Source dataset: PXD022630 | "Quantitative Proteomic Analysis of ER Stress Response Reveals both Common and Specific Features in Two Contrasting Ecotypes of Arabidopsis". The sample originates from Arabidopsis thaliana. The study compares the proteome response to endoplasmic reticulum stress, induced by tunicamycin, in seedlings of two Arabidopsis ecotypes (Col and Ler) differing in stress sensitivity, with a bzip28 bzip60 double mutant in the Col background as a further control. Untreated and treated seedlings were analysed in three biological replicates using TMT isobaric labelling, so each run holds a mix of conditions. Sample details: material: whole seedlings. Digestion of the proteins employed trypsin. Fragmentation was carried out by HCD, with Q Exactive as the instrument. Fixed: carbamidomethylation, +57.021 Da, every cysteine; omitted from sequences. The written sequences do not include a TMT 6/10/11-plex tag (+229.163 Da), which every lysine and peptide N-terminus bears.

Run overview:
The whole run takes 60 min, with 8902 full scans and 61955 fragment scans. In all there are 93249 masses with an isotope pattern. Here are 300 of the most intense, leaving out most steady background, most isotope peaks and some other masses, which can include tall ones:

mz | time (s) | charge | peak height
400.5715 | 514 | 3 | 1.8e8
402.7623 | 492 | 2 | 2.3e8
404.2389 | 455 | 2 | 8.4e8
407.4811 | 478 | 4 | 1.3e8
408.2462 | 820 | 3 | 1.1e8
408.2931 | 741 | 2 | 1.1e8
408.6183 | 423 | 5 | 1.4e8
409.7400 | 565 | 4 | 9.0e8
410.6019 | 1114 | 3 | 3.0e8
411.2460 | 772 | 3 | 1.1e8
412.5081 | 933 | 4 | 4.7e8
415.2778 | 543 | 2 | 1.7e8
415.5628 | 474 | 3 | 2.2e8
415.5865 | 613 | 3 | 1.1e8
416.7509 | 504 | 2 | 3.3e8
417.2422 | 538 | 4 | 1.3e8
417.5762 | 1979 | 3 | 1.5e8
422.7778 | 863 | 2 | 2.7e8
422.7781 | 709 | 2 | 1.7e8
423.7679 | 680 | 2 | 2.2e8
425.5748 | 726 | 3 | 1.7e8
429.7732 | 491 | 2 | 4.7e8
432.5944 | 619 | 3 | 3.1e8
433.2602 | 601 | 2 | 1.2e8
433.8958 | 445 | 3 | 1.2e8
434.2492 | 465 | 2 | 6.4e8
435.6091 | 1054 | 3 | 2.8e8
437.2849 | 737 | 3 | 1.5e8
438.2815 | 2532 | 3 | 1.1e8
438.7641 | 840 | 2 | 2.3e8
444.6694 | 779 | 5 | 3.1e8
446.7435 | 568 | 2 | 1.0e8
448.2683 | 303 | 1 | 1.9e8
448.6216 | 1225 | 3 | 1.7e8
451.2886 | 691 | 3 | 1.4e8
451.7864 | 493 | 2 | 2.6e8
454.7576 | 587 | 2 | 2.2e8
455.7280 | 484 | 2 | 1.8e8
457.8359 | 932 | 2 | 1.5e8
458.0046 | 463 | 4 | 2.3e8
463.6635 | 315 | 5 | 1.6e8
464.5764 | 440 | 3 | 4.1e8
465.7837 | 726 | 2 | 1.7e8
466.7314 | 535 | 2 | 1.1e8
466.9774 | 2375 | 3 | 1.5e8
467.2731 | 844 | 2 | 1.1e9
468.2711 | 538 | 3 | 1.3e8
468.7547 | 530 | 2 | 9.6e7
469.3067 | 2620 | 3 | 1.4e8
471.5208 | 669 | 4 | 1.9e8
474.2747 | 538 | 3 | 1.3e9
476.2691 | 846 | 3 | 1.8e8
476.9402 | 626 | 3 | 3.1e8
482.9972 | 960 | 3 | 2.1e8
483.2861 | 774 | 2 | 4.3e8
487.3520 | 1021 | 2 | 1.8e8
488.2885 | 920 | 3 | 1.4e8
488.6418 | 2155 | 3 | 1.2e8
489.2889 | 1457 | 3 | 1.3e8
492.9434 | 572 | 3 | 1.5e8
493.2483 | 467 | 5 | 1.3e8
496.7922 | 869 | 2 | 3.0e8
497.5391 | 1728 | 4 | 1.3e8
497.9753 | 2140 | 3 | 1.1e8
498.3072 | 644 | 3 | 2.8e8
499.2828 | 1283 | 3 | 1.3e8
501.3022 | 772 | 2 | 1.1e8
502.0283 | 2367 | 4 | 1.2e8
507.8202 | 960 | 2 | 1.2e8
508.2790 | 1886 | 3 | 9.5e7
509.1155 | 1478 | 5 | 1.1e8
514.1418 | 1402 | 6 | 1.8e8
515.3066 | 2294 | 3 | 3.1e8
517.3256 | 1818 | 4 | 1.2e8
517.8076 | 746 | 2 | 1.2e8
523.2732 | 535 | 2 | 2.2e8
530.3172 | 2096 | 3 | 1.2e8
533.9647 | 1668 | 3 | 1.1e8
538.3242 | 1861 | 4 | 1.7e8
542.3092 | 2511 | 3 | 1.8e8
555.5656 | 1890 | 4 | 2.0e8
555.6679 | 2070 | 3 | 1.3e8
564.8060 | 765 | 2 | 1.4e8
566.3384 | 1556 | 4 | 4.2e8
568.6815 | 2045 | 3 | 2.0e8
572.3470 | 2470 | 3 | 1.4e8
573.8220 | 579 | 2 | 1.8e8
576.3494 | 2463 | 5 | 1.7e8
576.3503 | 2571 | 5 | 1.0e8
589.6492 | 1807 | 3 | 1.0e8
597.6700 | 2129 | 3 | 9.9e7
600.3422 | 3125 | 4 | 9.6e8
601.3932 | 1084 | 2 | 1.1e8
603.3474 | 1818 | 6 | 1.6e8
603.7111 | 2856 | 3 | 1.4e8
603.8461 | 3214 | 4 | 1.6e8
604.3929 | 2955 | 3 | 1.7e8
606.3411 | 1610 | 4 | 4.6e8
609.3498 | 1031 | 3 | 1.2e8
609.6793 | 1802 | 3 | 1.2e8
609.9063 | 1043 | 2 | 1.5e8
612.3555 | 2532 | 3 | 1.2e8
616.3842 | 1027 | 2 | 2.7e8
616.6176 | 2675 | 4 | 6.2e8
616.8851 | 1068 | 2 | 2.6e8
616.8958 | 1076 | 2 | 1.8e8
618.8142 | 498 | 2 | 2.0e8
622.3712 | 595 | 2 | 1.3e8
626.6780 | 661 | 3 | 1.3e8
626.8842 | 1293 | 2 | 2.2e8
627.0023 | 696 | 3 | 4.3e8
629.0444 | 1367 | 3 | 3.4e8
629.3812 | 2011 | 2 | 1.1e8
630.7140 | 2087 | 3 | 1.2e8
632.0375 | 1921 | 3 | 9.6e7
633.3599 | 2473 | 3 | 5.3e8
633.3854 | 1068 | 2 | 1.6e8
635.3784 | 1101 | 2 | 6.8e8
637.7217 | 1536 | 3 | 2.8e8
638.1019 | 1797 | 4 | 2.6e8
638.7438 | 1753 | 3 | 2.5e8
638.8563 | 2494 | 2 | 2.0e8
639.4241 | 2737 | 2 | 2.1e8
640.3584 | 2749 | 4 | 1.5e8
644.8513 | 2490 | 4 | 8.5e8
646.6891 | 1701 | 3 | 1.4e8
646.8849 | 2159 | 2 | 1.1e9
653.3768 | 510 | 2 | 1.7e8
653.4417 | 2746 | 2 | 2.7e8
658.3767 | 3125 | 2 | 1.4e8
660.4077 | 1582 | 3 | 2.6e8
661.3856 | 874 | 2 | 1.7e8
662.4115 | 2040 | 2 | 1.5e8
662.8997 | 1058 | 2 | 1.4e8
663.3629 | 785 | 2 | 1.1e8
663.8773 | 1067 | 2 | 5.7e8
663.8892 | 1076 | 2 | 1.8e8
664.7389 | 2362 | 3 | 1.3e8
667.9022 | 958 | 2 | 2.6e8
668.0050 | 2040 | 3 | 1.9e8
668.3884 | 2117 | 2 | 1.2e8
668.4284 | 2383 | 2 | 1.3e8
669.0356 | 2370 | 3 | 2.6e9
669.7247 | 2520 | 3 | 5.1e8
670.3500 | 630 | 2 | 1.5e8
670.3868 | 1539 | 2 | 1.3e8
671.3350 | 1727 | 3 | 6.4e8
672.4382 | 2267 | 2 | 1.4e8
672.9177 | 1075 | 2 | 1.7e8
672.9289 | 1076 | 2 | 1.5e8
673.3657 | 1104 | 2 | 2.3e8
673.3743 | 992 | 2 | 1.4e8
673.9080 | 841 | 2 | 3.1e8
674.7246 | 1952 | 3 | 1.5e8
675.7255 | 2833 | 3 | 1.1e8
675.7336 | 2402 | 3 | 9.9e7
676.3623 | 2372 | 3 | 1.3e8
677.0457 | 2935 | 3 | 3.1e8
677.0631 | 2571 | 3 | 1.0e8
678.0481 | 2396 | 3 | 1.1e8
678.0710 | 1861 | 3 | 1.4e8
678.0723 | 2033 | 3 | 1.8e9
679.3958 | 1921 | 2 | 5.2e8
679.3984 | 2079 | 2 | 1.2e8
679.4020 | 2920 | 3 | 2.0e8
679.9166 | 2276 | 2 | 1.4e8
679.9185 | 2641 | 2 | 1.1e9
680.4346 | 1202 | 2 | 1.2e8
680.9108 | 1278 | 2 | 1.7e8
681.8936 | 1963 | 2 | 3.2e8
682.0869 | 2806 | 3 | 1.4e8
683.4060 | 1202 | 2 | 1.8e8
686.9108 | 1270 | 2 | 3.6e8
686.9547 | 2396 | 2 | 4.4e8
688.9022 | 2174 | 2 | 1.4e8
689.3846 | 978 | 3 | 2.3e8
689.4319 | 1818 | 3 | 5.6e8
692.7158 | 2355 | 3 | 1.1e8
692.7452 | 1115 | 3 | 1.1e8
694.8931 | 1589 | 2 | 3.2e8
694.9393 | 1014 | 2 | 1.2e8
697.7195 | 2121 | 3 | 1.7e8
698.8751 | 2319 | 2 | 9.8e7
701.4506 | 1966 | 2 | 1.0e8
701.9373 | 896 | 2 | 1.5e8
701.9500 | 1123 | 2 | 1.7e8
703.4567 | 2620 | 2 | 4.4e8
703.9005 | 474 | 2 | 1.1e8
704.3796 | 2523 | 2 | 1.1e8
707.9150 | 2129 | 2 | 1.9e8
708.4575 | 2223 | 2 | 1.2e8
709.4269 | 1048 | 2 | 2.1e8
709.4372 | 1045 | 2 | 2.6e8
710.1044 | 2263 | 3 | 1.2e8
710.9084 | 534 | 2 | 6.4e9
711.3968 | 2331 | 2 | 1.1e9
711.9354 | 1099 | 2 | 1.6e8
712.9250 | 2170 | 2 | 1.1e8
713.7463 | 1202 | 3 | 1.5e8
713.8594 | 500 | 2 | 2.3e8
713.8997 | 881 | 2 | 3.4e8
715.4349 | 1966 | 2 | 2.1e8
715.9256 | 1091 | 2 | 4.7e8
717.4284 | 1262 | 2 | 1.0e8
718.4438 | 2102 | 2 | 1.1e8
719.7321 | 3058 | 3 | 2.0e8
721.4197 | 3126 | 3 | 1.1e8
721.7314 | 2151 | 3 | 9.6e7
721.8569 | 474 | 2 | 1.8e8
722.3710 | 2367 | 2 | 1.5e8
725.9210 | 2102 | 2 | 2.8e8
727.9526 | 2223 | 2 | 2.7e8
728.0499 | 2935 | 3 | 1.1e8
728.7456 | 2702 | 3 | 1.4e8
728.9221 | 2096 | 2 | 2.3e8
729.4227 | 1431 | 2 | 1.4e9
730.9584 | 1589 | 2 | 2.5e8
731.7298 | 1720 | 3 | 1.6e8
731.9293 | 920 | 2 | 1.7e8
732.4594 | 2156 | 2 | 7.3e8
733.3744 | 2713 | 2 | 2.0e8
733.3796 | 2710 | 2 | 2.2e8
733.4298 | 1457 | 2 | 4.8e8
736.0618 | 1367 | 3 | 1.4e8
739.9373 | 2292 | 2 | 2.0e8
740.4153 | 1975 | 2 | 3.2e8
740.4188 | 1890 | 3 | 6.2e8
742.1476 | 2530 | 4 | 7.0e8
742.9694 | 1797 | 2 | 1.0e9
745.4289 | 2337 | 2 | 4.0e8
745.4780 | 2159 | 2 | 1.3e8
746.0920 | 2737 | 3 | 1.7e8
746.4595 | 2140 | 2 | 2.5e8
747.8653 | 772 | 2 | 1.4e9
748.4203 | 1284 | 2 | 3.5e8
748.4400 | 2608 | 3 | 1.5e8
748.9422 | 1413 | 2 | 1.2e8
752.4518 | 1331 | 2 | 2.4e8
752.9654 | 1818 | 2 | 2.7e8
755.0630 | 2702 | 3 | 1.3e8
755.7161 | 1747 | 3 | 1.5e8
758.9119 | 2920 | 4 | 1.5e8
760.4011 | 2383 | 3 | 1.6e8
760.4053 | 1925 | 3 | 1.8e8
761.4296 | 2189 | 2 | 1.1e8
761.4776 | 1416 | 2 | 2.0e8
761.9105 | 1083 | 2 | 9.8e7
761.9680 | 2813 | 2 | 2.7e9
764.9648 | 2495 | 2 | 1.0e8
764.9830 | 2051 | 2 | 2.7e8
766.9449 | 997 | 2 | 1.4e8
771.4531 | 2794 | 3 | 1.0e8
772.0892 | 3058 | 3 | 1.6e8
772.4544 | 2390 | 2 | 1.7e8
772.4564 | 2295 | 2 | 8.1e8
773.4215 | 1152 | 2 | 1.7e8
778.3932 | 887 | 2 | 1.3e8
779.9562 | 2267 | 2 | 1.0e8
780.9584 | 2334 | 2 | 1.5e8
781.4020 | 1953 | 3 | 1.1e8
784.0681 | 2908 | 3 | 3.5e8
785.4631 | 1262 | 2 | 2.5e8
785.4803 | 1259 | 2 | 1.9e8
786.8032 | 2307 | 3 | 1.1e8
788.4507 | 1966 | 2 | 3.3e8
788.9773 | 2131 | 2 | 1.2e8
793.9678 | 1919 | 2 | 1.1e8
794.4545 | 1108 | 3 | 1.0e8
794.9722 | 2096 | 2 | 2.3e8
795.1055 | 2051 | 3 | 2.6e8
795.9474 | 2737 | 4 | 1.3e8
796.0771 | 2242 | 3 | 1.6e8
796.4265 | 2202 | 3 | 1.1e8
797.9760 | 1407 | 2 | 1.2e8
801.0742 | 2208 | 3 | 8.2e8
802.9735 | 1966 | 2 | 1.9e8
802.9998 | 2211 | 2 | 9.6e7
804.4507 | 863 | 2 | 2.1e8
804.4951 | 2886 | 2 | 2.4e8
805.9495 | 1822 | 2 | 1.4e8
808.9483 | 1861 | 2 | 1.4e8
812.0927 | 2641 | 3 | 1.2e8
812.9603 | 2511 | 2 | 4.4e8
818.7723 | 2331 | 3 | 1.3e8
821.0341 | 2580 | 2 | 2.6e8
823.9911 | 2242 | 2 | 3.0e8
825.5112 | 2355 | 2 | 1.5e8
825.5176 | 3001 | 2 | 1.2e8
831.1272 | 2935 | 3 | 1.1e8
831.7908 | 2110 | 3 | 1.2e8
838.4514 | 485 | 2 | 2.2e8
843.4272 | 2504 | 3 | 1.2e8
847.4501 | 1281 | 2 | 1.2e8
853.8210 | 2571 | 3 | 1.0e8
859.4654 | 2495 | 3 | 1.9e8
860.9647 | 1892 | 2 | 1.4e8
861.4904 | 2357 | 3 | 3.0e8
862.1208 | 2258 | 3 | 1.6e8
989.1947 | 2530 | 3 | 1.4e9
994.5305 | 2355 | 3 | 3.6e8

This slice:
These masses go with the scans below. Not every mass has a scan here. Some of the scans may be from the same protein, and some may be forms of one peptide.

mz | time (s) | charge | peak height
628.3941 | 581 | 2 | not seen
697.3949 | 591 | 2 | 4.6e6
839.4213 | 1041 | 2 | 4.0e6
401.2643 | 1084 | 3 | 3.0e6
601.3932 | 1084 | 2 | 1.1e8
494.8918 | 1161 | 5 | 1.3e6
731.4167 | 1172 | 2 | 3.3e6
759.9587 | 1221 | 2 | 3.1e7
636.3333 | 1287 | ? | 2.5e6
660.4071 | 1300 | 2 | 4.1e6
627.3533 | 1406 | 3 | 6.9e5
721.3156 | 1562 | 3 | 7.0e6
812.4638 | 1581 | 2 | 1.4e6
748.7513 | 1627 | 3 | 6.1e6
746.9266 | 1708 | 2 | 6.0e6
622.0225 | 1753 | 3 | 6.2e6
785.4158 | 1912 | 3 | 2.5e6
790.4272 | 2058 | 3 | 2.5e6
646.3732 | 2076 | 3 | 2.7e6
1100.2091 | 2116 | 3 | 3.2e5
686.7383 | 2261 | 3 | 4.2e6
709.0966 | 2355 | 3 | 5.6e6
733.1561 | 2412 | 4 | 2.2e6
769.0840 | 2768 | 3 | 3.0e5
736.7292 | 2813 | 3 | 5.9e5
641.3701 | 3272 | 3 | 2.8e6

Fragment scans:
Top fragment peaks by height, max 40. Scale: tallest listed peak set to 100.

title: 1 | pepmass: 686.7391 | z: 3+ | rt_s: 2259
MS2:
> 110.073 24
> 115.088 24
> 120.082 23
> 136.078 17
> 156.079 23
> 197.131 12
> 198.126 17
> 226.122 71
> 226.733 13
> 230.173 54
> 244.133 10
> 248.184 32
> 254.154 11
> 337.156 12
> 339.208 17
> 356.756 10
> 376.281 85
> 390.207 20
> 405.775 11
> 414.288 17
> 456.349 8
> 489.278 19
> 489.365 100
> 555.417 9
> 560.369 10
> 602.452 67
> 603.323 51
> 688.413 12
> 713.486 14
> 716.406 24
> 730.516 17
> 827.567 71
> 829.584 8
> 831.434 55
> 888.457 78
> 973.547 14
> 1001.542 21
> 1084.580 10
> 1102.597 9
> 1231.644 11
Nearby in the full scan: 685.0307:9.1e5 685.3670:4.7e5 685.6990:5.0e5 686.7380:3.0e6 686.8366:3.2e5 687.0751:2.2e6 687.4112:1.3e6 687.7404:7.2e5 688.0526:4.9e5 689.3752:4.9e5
Candidate: CVNLDGLTEPQILK [firm]
Protein: NADH dehydrogenase [ubiquinone] 1 alpha subcomplex subunit 2 (At5g47890, Q9FIJ2)
Fragment annotation:
489.365 → y2
376.281 → y1
888.457 → b6
226.122 → int PQ
827.567 → y5
602.452 → y3
831.434 → b5
230.173 → whole tag
603.323 → b3
716.406 → b4
1001.542 → b7
390.207 → b1
489.278 → b2
198.126 → int PQ-CO
414.288 → y5^2
339.208 → int PQI
730.516 → y4
973.547 → a7
713.486 → y4-NH3
688.413 → a4
405.775 → y5-NH3^2
1231.644 → b9
1084.580 → b8-H2O
1102.597 → b8

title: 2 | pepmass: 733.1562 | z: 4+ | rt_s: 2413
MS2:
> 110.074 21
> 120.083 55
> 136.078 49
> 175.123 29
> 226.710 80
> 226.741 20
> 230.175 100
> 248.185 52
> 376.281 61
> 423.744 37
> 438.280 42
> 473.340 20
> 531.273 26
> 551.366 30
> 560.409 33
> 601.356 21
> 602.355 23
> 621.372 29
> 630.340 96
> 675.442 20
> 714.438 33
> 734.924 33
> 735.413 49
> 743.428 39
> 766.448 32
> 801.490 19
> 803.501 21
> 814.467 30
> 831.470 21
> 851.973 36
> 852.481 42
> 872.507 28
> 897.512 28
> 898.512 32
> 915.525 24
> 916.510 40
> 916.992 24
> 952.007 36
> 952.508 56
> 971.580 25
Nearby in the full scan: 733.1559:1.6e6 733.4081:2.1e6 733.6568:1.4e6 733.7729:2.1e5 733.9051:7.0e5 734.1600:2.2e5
Candidate: N(deam)GEVIATIAEGDKEDVDLAVNAAR [good]
Protein: Aldehyde dehydrogenase family 2 member C4 (ALDH2C4, Q56YU0)
Fragment annotation:
230.175 → whole tag
630.340 → b4
743.428 → b5
714.438 → y7
814.467 → b6
175.123 → y1
897.512 → b7-H2O
531.273 → b3
915.525 → b7
602.355 → a4
601.356 → y6

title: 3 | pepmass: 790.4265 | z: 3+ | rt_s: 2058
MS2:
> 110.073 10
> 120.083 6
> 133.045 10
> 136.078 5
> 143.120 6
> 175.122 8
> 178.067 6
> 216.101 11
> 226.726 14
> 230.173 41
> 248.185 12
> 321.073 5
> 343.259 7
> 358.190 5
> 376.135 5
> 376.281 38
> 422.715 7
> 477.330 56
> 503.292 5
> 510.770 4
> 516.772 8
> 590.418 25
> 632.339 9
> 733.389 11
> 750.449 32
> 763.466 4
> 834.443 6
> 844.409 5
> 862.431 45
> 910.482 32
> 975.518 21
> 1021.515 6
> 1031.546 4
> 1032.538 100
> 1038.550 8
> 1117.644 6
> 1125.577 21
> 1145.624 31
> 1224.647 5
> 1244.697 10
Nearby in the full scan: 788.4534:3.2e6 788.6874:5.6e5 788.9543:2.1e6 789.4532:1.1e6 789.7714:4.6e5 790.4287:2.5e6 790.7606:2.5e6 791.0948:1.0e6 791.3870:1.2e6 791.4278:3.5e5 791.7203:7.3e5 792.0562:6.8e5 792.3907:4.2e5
Candidate: ICETELGIVSQCCLTK [firm]
Protein: Protein argonaute 1 (AGO1, O04379)
Fragment annotation:
1032.538 → b7
477.330 → y2
862.431 → b5
230.173 → whole tag
376.281 → y1
910.482 → y5
750.449 → y4
1145.624 → b8
590.418 → y3
975.518 → b6
1125.577 → y7
216.101 → int SQ
733.389 → b4
1244.697 → b9
133.045 → imm C(cam)
632.339 → b3
1038.550 → y6
343.259 → b1
1117.644 → a8
834.443 → a5
1021.515 → y6-NH3
503.292 → b2
321.073 → int CC
1224.647 → y8
376.135 → int SQC
510.770 → y6-H2O^2

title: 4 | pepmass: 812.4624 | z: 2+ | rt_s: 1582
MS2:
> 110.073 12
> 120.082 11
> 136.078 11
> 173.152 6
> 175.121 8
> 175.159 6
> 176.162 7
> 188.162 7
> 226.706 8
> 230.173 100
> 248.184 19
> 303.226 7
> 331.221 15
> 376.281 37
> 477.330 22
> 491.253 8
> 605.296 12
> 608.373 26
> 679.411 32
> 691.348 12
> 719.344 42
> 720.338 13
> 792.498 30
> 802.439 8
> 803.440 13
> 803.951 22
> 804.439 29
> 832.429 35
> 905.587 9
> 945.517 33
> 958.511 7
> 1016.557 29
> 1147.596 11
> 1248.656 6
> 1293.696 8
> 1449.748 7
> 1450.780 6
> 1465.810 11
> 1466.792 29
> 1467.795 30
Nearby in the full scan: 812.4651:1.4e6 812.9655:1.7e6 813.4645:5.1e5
Candidate: TCNNILAMTK [firm]
Protein: hypothetical protein (AT9943_LOCUS2421, A0A7G2DTN6)
Fragment annotation:
230.173 → whole tag
719.344 → b4
376.281 → y1
832.429 → b5
945.517 → b6
679.411 → y4
792.498 → y5
804.439 → a5
1016.557 → b7
608.373 → y3
477.330 → y2
803.951 → prec-NH3^2
331.221 → b1
720.338 → b4 13C
691.348 → a4
605.296 → b3
1147.596 → b8
905.587 → y6
1293.696 → y9
491.253 → b2
303.226 → a1
1248.656 → b9

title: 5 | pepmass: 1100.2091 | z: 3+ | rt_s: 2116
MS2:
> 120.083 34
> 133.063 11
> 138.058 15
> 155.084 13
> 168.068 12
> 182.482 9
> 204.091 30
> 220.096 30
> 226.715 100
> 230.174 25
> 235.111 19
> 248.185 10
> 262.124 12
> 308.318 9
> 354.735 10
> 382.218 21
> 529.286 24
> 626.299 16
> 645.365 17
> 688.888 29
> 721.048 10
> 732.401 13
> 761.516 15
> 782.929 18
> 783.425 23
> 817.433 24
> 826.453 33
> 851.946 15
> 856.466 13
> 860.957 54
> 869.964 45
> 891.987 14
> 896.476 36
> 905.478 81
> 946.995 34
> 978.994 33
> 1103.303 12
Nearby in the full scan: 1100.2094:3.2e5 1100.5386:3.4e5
Candidate: SSKPESASGSSTSSAM(ox)PGLNFNAFDFSN [good]
Protein: Ankyrin repeat domain-containing protein 2A (AKR2A, Q9SAR5)
Fragment annotation:
905.478 → b15^2
860.957 → b14-H2O^2
869.964 → b14^2
896.476 → b15-H2O^2
120.083 → imm F
978.994 → b16^2
826.453 → b13^2
220.096 → y2
688.888 → b10^2
230.174 → whole tag
817.433 → b13-H2O^2
529.286 → int PGLNF
783.425 → b12^2 13C
382.218 → int PGLN
235.111 → int FS
782.929 → b12^2
645.365 → b9^2
761.516 → b3
155.084 → int PG
732.401 → b11^2
262.124 → int NF
133.063 → y1

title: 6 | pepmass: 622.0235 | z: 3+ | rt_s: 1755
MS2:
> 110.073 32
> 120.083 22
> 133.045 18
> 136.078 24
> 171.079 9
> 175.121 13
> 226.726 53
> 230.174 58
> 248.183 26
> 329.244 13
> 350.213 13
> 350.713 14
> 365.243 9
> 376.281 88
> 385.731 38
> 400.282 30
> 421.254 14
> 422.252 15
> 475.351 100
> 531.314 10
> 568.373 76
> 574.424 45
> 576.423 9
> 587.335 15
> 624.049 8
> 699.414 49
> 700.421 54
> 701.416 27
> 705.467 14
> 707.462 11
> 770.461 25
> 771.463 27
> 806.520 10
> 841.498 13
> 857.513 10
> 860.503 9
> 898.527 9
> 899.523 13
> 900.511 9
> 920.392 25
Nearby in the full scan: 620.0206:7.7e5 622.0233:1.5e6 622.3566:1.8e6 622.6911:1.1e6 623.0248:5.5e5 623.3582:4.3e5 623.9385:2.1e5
Candidate: VAPAMAAGCTMVVK [firm]
Protein: Aldehyde dehydrogenase family 2 member C4 (ALDH2C4, Q56YU0)
Fragment annotation:
475.351 → y2
376.281 → y1
568.373 → b4
230.174 → whole tag
699.414 → b5
574.424 → y3
400.282 → b2
770.461 → b6
133.045 → imm C(cam)
705.467 → y4
841.498 → b7
329.244 → b1
806.520 → y5
898.527 → b8

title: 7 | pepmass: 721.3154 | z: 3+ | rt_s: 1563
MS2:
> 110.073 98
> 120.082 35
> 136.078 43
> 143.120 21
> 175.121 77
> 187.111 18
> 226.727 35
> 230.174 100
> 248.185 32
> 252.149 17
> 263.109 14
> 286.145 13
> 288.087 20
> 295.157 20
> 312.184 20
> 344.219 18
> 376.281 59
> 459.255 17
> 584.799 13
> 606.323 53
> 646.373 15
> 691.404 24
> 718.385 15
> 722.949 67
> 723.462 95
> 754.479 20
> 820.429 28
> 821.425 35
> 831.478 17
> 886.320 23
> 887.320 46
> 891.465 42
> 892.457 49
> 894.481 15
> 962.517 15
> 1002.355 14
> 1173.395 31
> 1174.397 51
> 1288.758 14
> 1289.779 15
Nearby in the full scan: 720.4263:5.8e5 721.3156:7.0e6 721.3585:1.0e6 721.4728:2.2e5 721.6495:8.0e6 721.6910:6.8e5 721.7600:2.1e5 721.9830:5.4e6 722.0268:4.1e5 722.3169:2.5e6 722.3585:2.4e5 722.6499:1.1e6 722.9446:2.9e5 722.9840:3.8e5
Candidate: unknown

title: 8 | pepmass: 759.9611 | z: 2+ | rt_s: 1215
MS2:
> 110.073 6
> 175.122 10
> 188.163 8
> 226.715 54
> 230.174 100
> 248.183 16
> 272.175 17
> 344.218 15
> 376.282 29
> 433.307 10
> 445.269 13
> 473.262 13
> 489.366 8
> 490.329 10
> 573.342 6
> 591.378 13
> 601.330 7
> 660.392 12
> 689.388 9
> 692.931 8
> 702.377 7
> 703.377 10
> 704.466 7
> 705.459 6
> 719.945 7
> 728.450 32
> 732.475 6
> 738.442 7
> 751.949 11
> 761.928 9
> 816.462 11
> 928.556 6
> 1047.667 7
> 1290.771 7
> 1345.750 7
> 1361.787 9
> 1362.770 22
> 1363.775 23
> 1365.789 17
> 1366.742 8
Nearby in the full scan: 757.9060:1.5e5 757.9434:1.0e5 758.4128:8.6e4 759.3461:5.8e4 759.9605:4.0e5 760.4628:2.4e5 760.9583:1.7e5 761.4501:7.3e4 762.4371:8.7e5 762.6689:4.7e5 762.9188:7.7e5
Candidate: NEGATLLTGGK [firm]
Protein: Aldehyde dehydrogenase family 2 member C4 (ALDH2C4, Q56YU0)
Fragment annotation:
230.174 → whole tag
376.282 → y1
344.218 → b1
473.262 → b2
445.269 → a2
591.378 → y4
433.307 → y2
490.329 → y3
704.466 → y5
601.330 → b4
702.377 → b5
928.556 → b7

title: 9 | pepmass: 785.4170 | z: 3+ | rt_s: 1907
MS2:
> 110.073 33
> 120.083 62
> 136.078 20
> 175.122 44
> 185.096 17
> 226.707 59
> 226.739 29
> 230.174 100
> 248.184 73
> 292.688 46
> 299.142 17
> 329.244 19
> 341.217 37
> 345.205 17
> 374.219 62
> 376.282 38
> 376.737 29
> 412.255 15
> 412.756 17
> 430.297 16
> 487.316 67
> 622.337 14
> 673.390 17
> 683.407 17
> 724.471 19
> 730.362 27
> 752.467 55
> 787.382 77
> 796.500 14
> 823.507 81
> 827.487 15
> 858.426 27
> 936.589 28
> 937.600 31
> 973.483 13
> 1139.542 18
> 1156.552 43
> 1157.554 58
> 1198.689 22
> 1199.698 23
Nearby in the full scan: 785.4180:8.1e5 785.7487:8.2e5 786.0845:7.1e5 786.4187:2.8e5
Candidate: VTGPPAALFDPSNAGPSGDAGAR [firm]
Protein: GH18 domain-containing protein (C24_LOCUS18594, A0A5S9XUE2)
Fragment annotation:
230.174 → whole tag
823.507 → b7
787.382 → y9
487.316 → b3
374.219 → y4
120.083 → imm F
1157.554 → y13 13C
752.467 → b6
175.122 → y1
1156.552 → y13
937.600 → b8 13C
936.589 → b8
858.426 → y10
730.362 → y8
1199.698 → b10 13C
1198.689 → b10
724.471 → a6
329.244 → b1
299.142 → int PSN
185.096 → int PS
430.297 → b2

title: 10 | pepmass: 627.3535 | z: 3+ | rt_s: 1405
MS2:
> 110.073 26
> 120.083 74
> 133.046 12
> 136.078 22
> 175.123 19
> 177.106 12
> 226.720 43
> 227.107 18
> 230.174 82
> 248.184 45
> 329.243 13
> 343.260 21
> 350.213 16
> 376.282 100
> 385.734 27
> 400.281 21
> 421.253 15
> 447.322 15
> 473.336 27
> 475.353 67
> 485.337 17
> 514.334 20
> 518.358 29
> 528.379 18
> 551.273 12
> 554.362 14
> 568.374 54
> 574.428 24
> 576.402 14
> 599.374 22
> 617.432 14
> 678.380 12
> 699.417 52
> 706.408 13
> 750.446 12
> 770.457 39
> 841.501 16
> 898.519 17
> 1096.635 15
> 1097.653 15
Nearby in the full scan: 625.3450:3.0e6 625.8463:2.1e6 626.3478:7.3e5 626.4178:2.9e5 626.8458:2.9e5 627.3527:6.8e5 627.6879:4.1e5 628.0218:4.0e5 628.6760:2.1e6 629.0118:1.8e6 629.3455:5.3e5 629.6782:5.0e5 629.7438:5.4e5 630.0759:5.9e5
Compared with scan 6, the neutral mass is about 15.99 Da heavier. The peaks in common include scan 6's b4, b5, b6, b7, b8, y1, y2 and y3.
Candidate: VAPAMAAGCTM(ox)VVK [firm]
Protein: Aldehyde dehydrogenase family 2 member C4 (ALDH2C4, Q56YU0)
Fragment annotation:
376.282 → y1
230.174 → whole tag
475.353 → y2
568.374 → b4
699.417 → b5
770.457 → b6
574.428 → y3
400.281 → b2
898.519 → b8
841.501 → b7
329.243 → b1
133.046 → imm C(cam)

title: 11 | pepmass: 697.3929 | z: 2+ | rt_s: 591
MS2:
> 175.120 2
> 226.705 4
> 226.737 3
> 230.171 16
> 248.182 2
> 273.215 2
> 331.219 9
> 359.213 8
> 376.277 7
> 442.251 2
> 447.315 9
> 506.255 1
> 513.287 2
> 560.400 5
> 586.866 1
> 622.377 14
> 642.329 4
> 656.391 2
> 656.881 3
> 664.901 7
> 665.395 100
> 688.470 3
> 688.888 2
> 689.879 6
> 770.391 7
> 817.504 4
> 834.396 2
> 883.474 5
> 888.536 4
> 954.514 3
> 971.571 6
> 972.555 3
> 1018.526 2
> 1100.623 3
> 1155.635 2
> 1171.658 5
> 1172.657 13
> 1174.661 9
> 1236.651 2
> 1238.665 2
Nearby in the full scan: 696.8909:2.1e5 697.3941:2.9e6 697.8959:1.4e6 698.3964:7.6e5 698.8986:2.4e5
Candidate: EM(ox)AEQIAK [good]
Protein: Ankyrin repeat domain-containing protein 2A (AKR2A, Q9SAR5)
Fragment annotation:
665.395 → prec-CH4SO^2
230.171 → whole tag
447.315 → y2
331.219 → a1
359.213 → b1
770.391 → b5-CH4SO
376.277 → y1
971.571 → y7-CH4SO
883.474 → b6-CH4SO
560.400 → y3
642.329 → b4-CH4SO
888.536 → y6
817.504 → y5
688.470 → y4
954.514 → b7-CH4SO
834.396 → b5
442.251 → b2-CH4SO
513.287 → b3-CH4SO
1018.526 → b7
688.888 → prec-NH3^2
506.255 → b2

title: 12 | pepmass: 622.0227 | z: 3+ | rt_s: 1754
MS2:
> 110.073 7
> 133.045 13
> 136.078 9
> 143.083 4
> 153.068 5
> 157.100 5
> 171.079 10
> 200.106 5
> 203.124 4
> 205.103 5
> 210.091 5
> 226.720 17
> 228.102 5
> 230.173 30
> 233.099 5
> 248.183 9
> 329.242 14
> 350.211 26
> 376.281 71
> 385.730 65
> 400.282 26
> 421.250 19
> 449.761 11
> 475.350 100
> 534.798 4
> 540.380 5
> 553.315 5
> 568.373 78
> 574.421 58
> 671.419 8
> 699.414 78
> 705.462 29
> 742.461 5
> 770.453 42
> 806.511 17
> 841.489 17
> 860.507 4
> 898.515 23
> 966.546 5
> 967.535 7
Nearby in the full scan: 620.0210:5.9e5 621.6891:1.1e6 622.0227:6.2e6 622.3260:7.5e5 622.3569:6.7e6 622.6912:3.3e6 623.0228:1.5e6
The same precursor as scan 6 and at about the same time. Shared peaks include that scan's b6, b7, b8, y1, y2, y3, y4 and y5.
Candidate: VAPAMAAGCTMVVK [firm]
Protein: Aldehyde dehydrogenase family 2 member C4 (ALDH2C4, Q56YU0)
Fragment annotation:
475.350 → y2
568.373 → b4
699.414 → b5
376.281 → y1
574.421 → y3
770.453 → b6
230.173 → whole tag
705.462 → y4
400.282 → b2
898.515 → b8
841.489 → b7
806.511 → y5
329.242 → b1
133.045 → imm C(cam)
671.419 → a5
233.099 → int TM
205.103 → int TM-CO
200.106 → int AAG
540.380 → a4
966.546 → y6
742.461 → a6
143.083 → int AA

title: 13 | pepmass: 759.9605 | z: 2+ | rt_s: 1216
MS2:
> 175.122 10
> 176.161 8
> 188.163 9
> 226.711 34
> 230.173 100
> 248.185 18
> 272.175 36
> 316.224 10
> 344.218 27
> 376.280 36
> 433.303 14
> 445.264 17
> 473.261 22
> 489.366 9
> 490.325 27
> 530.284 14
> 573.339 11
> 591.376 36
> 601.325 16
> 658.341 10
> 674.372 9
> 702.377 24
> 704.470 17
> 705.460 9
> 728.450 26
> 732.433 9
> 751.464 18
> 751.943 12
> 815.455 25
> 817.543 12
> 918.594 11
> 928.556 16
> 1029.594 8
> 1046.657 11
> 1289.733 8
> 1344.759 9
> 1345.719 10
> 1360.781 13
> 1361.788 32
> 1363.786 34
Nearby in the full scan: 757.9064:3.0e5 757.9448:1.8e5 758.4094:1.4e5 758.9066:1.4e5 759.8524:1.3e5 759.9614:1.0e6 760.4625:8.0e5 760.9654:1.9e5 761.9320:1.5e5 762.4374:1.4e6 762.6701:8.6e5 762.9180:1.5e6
Same precursor as scan 8 and at about the same time. The peaks in common include scan 8's b4, b5, b7, y1, y2, y3, y4 and y5.
Candidate: NEGATLLTGGK [firm]
Protein: Aldehyde dehydrogenase family 2 member C4 (ALDH2C4, Q56YU0)
Fragment annotation:
230.173 → whole tag
376.280 → y1
591.376 → y4
344.218 → b1
490.325 → y3
815.455 → b6
702.377 → b5
473.261 → b2
445.264 → a2
704.470 → y5
928.556 → b7
601.325 → b4
433.303 → y2
530.284 → b3
817.543 → y6
918.594 → y7
1046.657 → y9
316.224 → a1
674.372 → a5
1029.594 → b8

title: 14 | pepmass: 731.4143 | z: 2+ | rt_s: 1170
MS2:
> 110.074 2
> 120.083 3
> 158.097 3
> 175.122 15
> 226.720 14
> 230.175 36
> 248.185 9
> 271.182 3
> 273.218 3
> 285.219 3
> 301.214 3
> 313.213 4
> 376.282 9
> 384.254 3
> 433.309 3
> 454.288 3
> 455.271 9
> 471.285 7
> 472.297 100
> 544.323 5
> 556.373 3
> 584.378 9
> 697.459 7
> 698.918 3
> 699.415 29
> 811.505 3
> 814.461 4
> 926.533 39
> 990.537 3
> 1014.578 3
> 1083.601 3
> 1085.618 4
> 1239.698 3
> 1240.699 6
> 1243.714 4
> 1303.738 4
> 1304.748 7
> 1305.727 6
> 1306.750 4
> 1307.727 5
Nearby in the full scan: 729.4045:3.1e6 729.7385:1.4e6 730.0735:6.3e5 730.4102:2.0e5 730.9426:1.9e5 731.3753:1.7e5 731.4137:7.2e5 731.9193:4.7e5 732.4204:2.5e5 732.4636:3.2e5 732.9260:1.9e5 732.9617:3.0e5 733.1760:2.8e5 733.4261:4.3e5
Candidate: M(ox)ASILNDPSIR [firm]
Protein: Ankyrin repeat domain-containing protein 2A (AKR2A, Q9SAR5)
Fragment annotation:
472.297 → y4
926.533 → b7-CH4SO
230.175 → whole tag
699.415 → prec-CH4SO^2
175.122 → y1
455.271 → y4-NH3
584.378 → b4-CH4SO
697.459 → b5-CH4SO
471.285 → b3-CH4SO
814.461 → y7
1085.618 → y10
454.288 → y4-H2O
990.537 → b7
384.254 → b2-CH4SO
271.182 → y2-NH3
1014.578 → y9
158.097 → y1-NH3
811.505 → b6-CH4SO

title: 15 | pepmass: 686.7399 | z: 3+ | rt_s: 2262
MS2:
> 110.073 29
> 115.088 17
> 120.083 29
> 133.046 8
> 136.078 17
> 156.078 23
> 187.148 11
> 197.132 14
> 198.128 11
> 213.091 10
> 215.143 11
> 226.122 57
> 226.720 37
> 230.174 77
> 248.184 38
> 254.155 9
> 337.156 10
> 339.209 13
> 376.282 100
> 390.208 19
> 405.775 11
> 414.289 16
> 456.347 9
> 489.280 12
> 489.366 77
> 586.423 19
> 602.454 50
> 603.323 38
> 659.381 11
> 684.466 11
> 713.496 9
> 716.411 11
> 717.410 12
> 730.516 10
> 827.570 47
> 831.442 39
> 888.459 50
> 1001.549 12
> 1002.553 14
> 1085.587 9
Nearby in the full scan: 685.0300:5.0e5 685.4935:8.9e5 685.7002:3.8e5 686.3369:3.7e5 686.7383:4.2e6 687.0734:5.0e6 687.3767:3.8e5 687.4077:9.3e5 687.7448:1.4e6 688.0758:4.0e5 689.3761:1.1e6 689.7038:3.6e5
Same precursor as scan 1 and at about the same time. Shared peaks include that scan's b6, b7, y1, y2, y3, y4, y5 and y5^2.
Candidate: CVNLDGLTEPQILK [firm]
Protein: NADH dehydrogenase [ubiquinone] 1 alpha subcomplex subunit 2 (At5g47890, Q9FIJ2)
Fragment annotation:
376.282 → y1
230.174 → whole tag
489.366 → y2
226.122 → int PQ
602.454 → y3
888.459 → b6
827.570 → y5
831.442 → b5
603.323 → b3
390.208 → b1
414.289 → y5^2
1002.553 → b7 13C
197.132 → int LT-H2O
339.209 → int PQI
489.280 → b2
1001.549 → b7
215.143 → int LT
716.411 → b4
187.148 → int LT-CO
198.128 → int PQ-CO
405.775 → y5-NH3^2
730.516 → y4
713.496 → y4-NH3
133.046 → imm C(cam)

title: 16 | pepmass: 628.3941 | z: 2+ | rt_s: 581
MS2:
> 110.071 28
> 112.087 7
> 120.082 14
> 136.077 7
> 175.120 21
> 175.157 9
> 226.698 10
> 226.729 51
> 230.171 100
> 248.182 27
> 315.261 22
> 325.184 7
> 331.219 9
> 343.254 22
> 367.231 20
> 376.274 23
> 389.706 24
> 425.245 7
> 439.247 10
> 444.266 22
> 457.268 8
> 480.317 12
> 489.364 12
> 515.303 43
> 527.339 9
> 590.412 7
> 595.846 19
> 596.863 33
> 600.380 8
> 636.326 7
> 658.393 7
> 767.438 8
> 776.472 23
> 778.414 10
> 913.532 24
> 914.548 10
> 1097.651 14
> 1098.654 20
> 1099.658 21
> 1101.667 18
Candidate: IHGETLK [good]
Protein: Aldehyde dehydrogenase family 2 member C4 (ALDH2C4, Q56YU0)
Fragment annotation:
230.171 → whole tag
110.071 → imm H
913.532 → y6
376.274 → y1
776.472 → y5
343.254 → b1
315.261 → a1
489.364 → y2
480.317 → b2
914.548 → y6 13C
767.438 → b5
457.268 → y6^2
590.412 → y3

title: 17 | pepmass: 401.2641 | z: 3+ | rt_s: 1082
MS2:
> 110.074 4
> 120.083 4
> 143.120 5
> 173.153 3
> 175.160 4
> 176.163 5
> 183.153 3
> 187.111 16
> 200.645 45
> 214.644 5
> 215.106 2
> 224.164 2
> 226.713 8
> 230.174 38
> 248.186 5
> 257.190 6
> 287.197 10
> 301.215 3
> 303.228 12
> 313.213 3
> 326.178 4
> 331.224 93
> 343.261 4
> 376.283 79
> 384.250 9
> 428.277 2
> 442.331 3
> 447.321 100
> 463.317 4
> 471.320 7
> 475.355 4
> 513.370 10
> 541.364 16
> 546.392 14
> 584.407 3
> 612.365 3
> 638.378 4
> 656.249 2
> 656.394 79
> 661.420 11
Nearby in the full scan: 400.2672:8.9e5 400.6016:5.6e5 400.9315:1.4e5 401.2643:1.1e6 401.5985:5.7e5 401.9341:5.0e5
Candidate: TPIDVAK [firm]
Protein: Ankyrin repeat domain-containing protein 2A (AKR2A, Q9SAR5)
Fragment annotation:
447.321 → y2
331.224 → b1
656.394 → b4
376.283 → y1
230.174 → whole tag
541.364 → b3
187.111 → int DV-CO
546.392 → y3
303.228 → a1
661.420 → y4
513.370 → a3
326.178 → int PID
638.378 → b4-H2O
428.277 → b2
224.164 → y2^2
215.106 → int DV

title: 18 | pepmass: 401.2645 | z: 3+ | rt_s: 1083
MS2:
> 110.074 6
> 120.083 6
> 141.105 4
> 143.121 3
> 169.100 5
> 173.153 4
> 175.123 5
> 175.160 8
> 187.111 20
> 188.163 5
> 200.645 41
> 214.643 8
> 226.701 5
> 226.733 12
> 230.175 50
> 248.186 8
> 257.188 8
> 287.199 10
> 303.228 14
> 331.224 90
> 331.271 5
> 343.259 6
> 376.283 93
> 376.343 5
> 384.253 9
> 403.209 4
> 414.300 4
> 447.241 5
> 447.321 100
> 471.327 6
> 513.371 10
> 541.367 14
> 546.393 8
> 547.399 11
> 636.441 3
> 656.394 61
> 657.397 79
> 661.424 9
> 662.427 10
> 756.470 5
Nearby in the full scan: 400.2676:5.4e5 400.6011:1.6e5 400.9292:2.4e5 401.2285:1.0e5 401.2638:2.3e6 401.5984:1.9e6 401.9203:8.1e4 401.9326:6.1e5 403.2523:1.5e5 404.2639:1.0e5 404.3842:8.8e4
Same precursor as scan 17 and at about the same time. Recurring here: scan 17's b1, b3, b4, y1, y2, y3 and y4.
Candidate: TPIDVAK [firm]
Protein: Ankyrin repeat domain-containing protein 2A (AKR2A, Q9SAR5)
Fragment annotation:
447.321 → y2
376.283 → y1
331.224 → b1
656.394 → b4
230.175 → whole tag
541.367 → b3
303.228 → a1
513.371 → a3
661.424 → y4
546.393 → y3

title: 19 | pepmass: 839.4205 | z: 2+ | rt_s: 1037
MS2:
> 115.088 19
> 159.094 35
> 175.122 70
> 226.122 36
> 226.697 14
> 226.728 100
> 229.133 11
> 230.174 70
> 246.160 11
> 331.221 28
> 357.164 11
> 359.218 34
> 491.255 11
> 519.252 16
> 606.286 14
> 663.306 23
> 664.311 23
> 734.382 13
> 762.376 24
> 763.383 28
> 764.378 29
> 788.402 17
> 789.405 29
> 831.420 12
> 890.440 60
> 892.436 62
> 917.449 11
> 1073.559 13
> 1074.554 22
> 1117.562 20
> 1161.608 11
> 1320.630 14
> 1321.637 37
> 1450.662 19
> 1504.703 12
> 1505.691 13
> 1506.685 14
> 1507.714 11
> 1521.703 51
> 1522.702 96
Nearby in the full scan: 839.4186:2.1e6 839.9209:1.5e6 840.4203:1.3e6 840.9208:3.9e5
Candidate: ECSGVQPQMWAR [firm]
Protein: NADH dehydrogenase [ubiquinone] 1 alpha subcomplex subunit 2 (At5g47890, Q9FIJ2)
Fragment annotation:
230.174 → whole tag
175.122 → y1
890.440 → b6
159.094 → imm W
359.218 → b1
331.221 → a1
762.376 → b5
663.306 → b4
788.402 → y6
519.252 → b2
606.286 → b3
734.382 → a5
357.164 → int PQM
491.255 → a2
246.160 → y2
229.133 → y2-NH3

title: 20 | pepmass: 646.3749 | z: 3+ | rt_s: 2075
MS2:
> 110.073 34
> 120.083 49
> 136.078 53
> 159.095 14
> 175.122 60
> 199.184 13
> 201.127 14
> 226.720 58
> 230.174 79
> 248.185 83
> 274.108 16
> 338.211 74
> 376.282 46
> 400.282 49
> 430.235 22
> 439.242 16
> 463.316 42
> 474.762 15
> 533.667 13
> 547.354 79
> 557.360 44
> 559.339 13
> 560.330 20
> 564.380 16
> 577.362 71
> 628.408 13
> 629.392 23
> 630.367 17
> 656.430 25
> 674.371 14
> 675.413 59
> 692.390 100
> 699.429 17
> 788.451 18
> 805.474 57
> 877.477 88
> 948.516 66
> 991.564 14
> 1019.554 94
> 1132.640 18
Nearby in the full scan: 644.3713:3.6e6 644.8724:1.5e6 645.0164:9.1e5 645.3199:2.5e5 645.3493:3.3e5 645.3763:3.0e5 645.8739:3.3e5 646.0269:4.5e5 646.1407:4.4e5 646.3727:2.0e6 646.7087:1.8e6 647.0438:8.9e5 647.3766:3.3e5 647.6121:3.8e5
Candidate: GLFQSDAALLDNSK [firm]
Protein: Peroxidase 27 (PER27, Q43735)
Fragment annotation:
692.390 → y4
1019.554 → b8
877.477 → b6
547.354 → b3
230.174 → whole tag
577.362 → y3
948.516 → b7
675.413 → b4
805.474 → y5
120.083 → imm F
400.282 → b2
376.282 → y1
463.316 → y2
560.330 → y3-NH3
1132.640 → b9
788.451 → y5-NH3
274.108 → int SDA
674.371 → y4-H2O
991.564 → a8

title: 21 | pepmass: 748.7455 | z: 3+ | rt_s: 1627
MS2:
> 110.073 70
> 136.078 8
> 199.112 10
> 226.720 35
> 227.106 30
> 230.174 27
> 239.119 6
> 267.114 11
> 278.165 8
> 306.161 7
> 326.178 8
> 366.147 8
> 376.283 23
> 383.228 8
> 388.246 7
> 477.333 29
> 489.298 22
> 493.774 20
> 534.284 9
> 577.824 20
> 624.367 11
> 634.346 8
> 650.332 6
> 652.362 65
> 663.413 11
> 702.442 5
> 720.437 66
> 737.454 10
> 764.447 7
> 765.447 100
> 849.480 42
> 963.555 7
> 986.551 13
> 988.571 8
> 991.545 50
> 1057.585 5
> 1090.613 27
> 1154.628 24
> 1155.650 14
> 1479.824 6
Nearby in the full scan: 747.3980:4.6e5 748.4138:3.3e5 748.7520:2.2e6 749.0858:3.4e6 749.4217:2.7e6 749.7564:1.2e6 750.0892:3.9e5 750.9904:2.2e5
Candidate: SATYLPEVPAHEGWTK [firm]
Protein: Uncharacterized protein At2g38710 (At2g38710, Q9ZVJ2)
Fragment annotation:
765.447 → b5
110.073 → imm H
720.437 → y4
652.362 → b4
991.545 → b7
849.480 → y5
227.106 → int PE
477.333 → y2
230.174 → whole tag
1090.613 → b8
1154.628 → y8
376.283 → y1
489.298 → b3
493.774 → y6^2
577.824 → y8^2
1155.650 → y8 13C
986.551 → y6
267.114 → int HE
663.413 → y3
624.367 → a4
199.112 → int PE-CO
737.454 → a5
136.078 → imm Y
326.178 → int PEV
634.346 → b4-H2O
963.555 → a7
388.246 → b2
306.161 → int PAH
239.119 → int HE-CO
1479.824 → y11
1057.585 → y7

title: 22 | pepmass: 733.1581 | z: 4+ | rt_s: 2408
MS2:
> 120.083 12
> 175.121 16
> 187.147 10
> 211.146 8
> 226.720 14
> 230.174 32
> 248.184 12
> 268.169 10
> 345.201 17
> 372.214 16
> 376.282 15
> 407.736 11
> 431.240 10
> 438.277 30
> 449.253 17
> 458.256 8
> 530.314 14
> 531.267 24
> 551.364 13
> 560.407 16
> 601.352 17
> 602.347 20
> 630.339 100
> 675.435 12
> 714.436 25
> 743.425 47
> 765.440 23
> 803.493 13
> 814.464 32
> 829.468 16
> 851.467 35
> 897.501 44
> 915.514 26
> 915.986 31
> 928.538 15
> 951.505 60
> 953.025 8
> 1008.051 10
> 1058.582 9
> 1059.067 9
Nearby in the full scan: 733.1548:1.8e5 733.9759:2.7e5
Same precursor as scan 2 and at about the same time. The peaks in common include scan 2's b3, b4, b5, b6, b7, y1, y6 and y7.
Candidate: N(deam)GEVIATIAEGDKEDVDLAVNAAR [firm]
Protein: Aldehyde dehydrogenase family 2 member C4 (ALDH2C4, Q56YU0)
Fragment annotation:
630.339 → b4
951.505 → y16^2
743.425 → b5
897.501 → b7-H2O
851.467 → y14^2
230.174 → whole tag
814.464 → b6
915.986 → y15^2
915.514 → b7
714.436 → y7
531.267 → b3
765.440 → y12^2
602.347 → a4
345.201 → b1
601.352 → y6
175.121 → y1
829.468 → y8
928.538 → y9
530.314 → y5
1008.051 → y17^2
431.240 → y4
1058.582 → y18^2
1059.067 → y18^2 13C

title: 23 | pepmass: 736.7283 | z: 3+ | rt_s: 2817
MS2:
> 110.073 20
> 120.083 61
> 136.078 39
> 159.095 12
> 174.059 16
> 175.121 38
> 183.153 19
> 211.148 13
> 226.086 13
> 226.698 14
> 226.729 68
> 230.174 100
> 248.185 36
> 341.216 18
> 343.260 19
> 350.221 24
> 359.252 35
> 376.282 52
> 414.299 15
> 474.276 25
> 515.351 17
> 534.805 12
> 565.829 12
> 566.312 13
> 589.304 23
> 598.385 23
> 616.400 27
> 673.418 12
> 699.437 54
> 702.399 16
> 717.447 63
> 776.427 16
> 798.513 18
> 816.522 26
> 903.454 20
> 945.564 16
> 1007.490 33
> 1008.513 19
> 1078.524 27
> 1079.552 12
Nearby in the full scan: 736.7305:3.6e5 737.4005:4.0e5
Candidate: IATTTVENAASW(diox)IDDALR [good]
Protein: Alanine-tRNA ligase (At2g45060, Q94AZ5)
Fragment annotation:
230.174 → whole tag
717.447 → b5
699.437 → b5-H2O
175.121 → y1
359.252 → y3
1007.490 → y8
1078.524 → y9
616.400 → b4
816.522 → b6
474.276 → y4
589.304 → y5
598.385 → b4-H2O
903.454 → y7-NH3
343.260 → b1
798.513 → b6-H2O
515.351 → b3
945.564 → b7
702.399 → y6
414.299 → b2
159.095 → imm W

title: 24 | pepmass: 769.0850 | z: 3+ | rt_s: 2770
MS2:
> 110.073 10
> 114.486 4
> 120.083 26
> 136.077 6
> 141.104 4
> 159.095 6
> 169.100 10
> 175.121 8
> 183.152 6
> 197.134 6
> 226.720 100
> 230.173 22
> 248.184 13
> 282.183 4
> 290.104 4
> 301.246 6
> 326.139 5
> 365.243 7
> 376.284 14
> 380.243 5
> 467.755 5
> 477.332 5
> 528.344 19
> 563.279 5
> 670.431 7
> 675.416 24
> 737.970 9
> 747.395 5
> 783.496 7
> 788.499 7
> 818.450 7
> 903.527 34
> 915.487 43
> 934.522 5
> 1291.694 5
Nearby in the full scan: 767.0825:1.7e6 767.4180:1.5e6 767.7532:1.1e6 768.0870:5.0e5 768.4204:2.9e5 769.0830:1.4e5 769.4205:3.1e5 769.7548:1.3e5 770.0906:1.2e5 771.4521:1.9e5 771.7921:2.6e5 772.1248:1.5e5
Candidate: VAQFLDVSSDVPALAECVR [firm]
Protein: NPL4-like protein 1 (At3g63000, Q9LYC2) (or a close relative)
Fragment annotation:
915.487 → y8
903.527 → b6
120.083 → imm F
675.416 → b4
230.173 → whole tag
528.344 → b3
169.100 → int PA
175.121 → y1
788.499 → b5
301.246 → a1
197.134 → int VP
747.395 → y6
1291.694 → b10
141.104 → int PA-CO
282.183 → int PAL
290.104 → int SSD

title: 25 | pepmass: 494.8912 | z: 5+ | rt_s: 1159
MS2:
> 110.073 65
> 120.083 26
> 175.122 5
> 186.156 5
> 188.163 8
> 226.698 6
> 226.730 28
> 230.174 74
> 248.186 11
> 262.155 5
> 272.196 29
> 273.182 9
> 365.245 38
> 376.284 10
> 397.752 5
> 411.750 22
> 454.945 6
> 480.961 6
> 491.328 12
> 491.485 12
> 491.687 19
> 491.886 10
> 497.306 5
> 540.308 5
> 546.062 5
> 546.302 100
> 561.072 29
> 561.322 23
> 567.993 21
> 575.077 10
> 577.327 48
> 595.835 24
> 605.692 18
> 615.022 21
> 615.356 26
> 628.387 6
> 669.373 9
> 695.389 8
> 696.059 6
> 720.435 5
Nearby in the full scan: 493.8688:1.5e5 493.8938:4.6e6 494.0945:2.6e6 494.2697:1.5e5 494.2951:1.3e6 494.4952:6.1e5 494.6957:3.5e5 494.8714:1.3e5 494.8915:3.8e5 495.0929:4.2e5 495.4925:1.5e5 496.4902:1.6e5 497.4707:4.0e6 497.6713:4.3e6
Candidate: none found

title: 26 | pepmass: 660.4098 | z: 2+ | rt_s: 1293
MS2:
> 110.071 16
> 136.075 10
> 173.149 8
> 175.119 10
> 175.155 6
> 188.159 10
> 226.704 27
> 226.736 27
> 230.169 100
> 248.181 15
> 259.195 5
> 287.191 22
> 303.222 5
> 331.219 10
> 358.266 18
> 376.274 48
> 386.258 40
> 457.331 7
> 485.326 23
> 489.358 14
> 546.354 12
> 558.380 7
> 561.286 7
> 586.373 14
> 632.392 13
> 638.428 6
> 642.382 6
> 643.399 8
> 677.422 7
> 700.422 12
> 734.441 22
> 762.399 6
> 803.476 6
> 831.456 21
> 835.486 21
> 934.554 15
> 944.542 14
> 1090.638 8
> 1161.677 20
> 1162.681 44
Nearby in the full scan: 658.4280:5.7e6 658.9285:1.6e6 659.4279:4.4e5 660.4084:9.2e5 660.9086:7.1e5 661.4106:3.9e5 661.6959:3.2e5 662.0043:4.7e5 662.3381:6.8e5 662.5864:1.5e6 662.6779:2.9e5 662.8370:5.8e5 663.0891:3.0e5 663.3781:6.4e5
Candidate: GVVTGGMIK [good]
Protein: Protein argonaute 1 (AGO1, O04379)
Fragment annotation:
230.169 → whole tag
376.274 → y1
386.258 → b2
485.326 → b3
287.191 → b1
734.441 → y5
831.456 → b7
835.486 → y6
358.266 → a2
934.554 → y7
489.358 → y2
586.373 → b4
944.542 → b8
700.422 → b6
643.399 → b5
457.331 → a3
677.422 → y4
558.380 → a4
259.195 → a1

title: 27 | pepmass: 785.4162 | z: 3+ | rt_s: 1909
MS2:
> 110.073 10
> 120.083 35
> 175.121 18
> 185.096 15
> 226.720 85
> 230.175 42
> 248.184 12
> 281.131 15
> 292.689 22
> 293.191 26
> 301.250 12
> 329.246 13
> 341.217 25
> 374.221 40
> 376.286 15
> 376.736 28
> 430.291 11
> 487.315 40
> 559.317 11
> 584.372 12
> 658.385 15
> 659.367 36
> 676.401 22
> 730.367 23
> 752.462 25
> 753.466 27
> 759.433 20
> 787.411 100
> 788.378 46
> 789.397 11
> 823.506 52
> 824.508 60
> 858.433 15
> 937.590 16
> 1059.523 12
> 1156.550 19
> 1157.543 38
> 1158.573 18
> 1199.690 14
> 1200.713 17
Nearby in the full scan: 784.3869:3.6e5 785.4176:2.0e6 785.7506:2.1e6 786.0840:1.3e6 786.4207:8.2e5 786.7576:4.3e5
Same precursor as scan 9 and at about the same time. Recurring here: that scan's b3, b6, b7, y1, y4, y8, y10 and y13.
Candidate: VTGPPAALFDPSNAGPSGDAGAR [firm]
Protein: GH18 domain-containing protein (C24_LOCUS18594, A0A5S9XUE2)
Fragment annotation:
823.506 → b7
230.175 → whole tag
374.221 → y4
487.315 → b3
120.083 → imm F
752.462 → b6
730.367 → y8
1156.550 → y13
175.121 → y1
858.433 → y10
329.246 → b1
584.372 → b4
301.250 → a1
1059.523 → y12
430.291 → b2

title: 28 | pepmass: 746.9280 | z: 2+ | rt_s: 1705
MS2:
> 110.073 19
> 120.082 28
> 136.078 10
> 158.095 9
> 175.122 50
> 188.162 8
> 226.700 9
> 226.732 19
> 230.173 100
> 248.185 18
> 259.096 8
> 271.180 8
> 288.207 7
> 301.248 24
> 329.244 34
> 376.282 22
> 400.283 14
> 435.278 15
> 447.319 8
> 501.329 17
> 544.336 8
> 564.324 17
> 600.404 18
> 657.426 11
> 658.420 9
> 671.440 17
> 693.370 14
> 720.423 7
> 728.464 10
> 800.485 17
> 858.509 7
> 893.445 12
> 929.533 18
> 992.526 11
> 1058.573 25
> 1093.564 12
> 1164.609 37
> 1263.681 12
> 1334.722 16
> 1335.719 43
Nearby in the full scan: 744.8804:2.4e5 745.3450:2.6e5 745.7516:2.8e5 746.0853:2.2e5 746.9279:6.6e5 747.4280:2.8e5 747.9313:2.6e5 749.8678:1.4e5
Candidate: VATVAEEEFIR [firm]
Protein: Alanine-tRNA ligase (At2g45060, Q94AZ5)
Fragment annotation:
230.173 → whole tag
175.122 → y1
1164.609 → y10
329.244 → b1
120.082 → imm F
1058.573 → b8
301.248 → a1
600.404 → b4
929.533 → b7
800.485 → b6
671.440 → b5
501.329 → b3
564.324 → y4
435.278 → y3
400.283 → b2
693.370 → y5
1093.564 → y9
893.445 → y7
992.526 → y8
158.095 → y1-NH3
271.180 → y2-NH3
259.096 → int EE
288.207 → y2

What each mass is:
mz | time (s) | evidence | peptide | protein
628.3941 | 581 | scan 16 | IHGETLK | ALDH2C4
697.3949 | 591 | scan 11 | EM(ox)AEQIAK | AKR2A
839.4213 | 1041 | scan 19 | ECSGVQPQMWAR | At5g47890
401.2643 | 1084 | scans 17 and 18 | TPIDVAK | AKR2A
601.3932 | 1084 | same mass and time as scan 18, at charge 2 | TPIDVAK | AKR2A
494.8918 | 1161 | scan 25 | unknown | -
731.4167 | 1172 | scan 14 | M(ox)ASILNDPSIR | AKR2A
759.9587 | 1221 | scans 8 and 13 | NEGATLLTGGK | ALDH2C4
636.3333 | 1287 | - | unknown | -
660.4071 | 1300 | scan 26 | GVVTGGMIK | AGO1
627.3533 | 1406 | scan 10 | VAPAMAAGCTM(ox)VVK | ALDH2C4
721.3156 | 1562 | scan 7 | unknown | -
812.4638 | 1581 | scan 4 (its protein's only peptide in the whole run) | TCNNILAMTK | hypothetical protein (A0A7G2DTN6) (rests on one peptide)
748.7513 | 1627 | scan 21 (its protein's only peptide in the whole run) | SATYLPEVPAHEGWTK | At2g38710 (rests on one peptide)
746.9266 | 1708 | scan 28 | VATVAEEEFIR | Alanine-tRNA ligase (Q94AZ5)
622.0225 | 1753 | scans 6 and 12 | VAPAMAAGCTMVVK | ALDH2C4
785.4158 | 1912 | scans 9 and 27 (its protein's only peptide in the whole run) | VTGPPAALFDPSNAGPSGDAGAR | GH18 domain-containing protein (A0A5S9XUE2) (rests on one peptide)
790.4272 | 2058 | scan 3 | ICETELGIVSQCCLTK | AGO1
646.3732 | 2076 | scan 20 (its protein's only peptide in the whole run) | GLFQSDAALLDNSK | PER27 (rests on one peptide)
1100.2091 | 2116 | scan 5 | SSKPESASGSSTSSAM(ox)PGLNFNAFDFSN | AKR2A
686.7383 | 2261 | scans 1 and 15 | CVNLDGLTEPQILK | At5g47890
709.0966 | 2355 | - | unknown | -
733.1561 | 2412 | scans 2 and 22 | N(deam)GEVIATIAEGDKEDVDLAVNAAR | ALDH2C4
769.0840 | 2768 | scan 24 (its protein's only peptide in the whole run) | VAQFLDVSSDVPALAECVR | At3g63000 (or a close relative) (rests on one peptide)
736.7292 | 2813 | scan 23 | IATTTVENAASW(diox)IDDALR | Alanine-tRNA ligase (Q94AZ5)
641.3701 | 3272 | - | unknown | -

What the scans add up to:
- Scans 1, 15 and 19: 2 peptides of NADH dehydrogenase [ubiquinone] 1 alpha subcomplex subunit 2 (At5g47890, Q9FIJ2). These scans cover residues 52-63 and 71-84 of its 97 residues.
- Scans 2, 6, 8, 10, 12, 13, 16 and 22: 4 peptides of Aldehyde dehydrogenase family 2 member C4 (ALDH2C4, Q56YU0). These scans cover residues 44-67, 138-144, 179-192 and 362-372 of its 501 residues.
- Scans 3 and 26: 2 peptides of Protein argonaute 1 (AGO1, O04379). These scans cover residues 695-710 and 816-824 of its 1048 residues.
- Scans 5, 11, 14, 17 and 18: 4 peptides of Ankyrin repeat domain-containing protein 2A (AKR2A, Q9SAR5). These scans cover residues 24-70 and 319-325 of its 342 residues.
- Scans 23 and 28: 2 peptides of Alanine-tRNA ligase (At2g45060, Q94AZ5). These scans cover residues 34-51 and 186-196 of its 272 residues.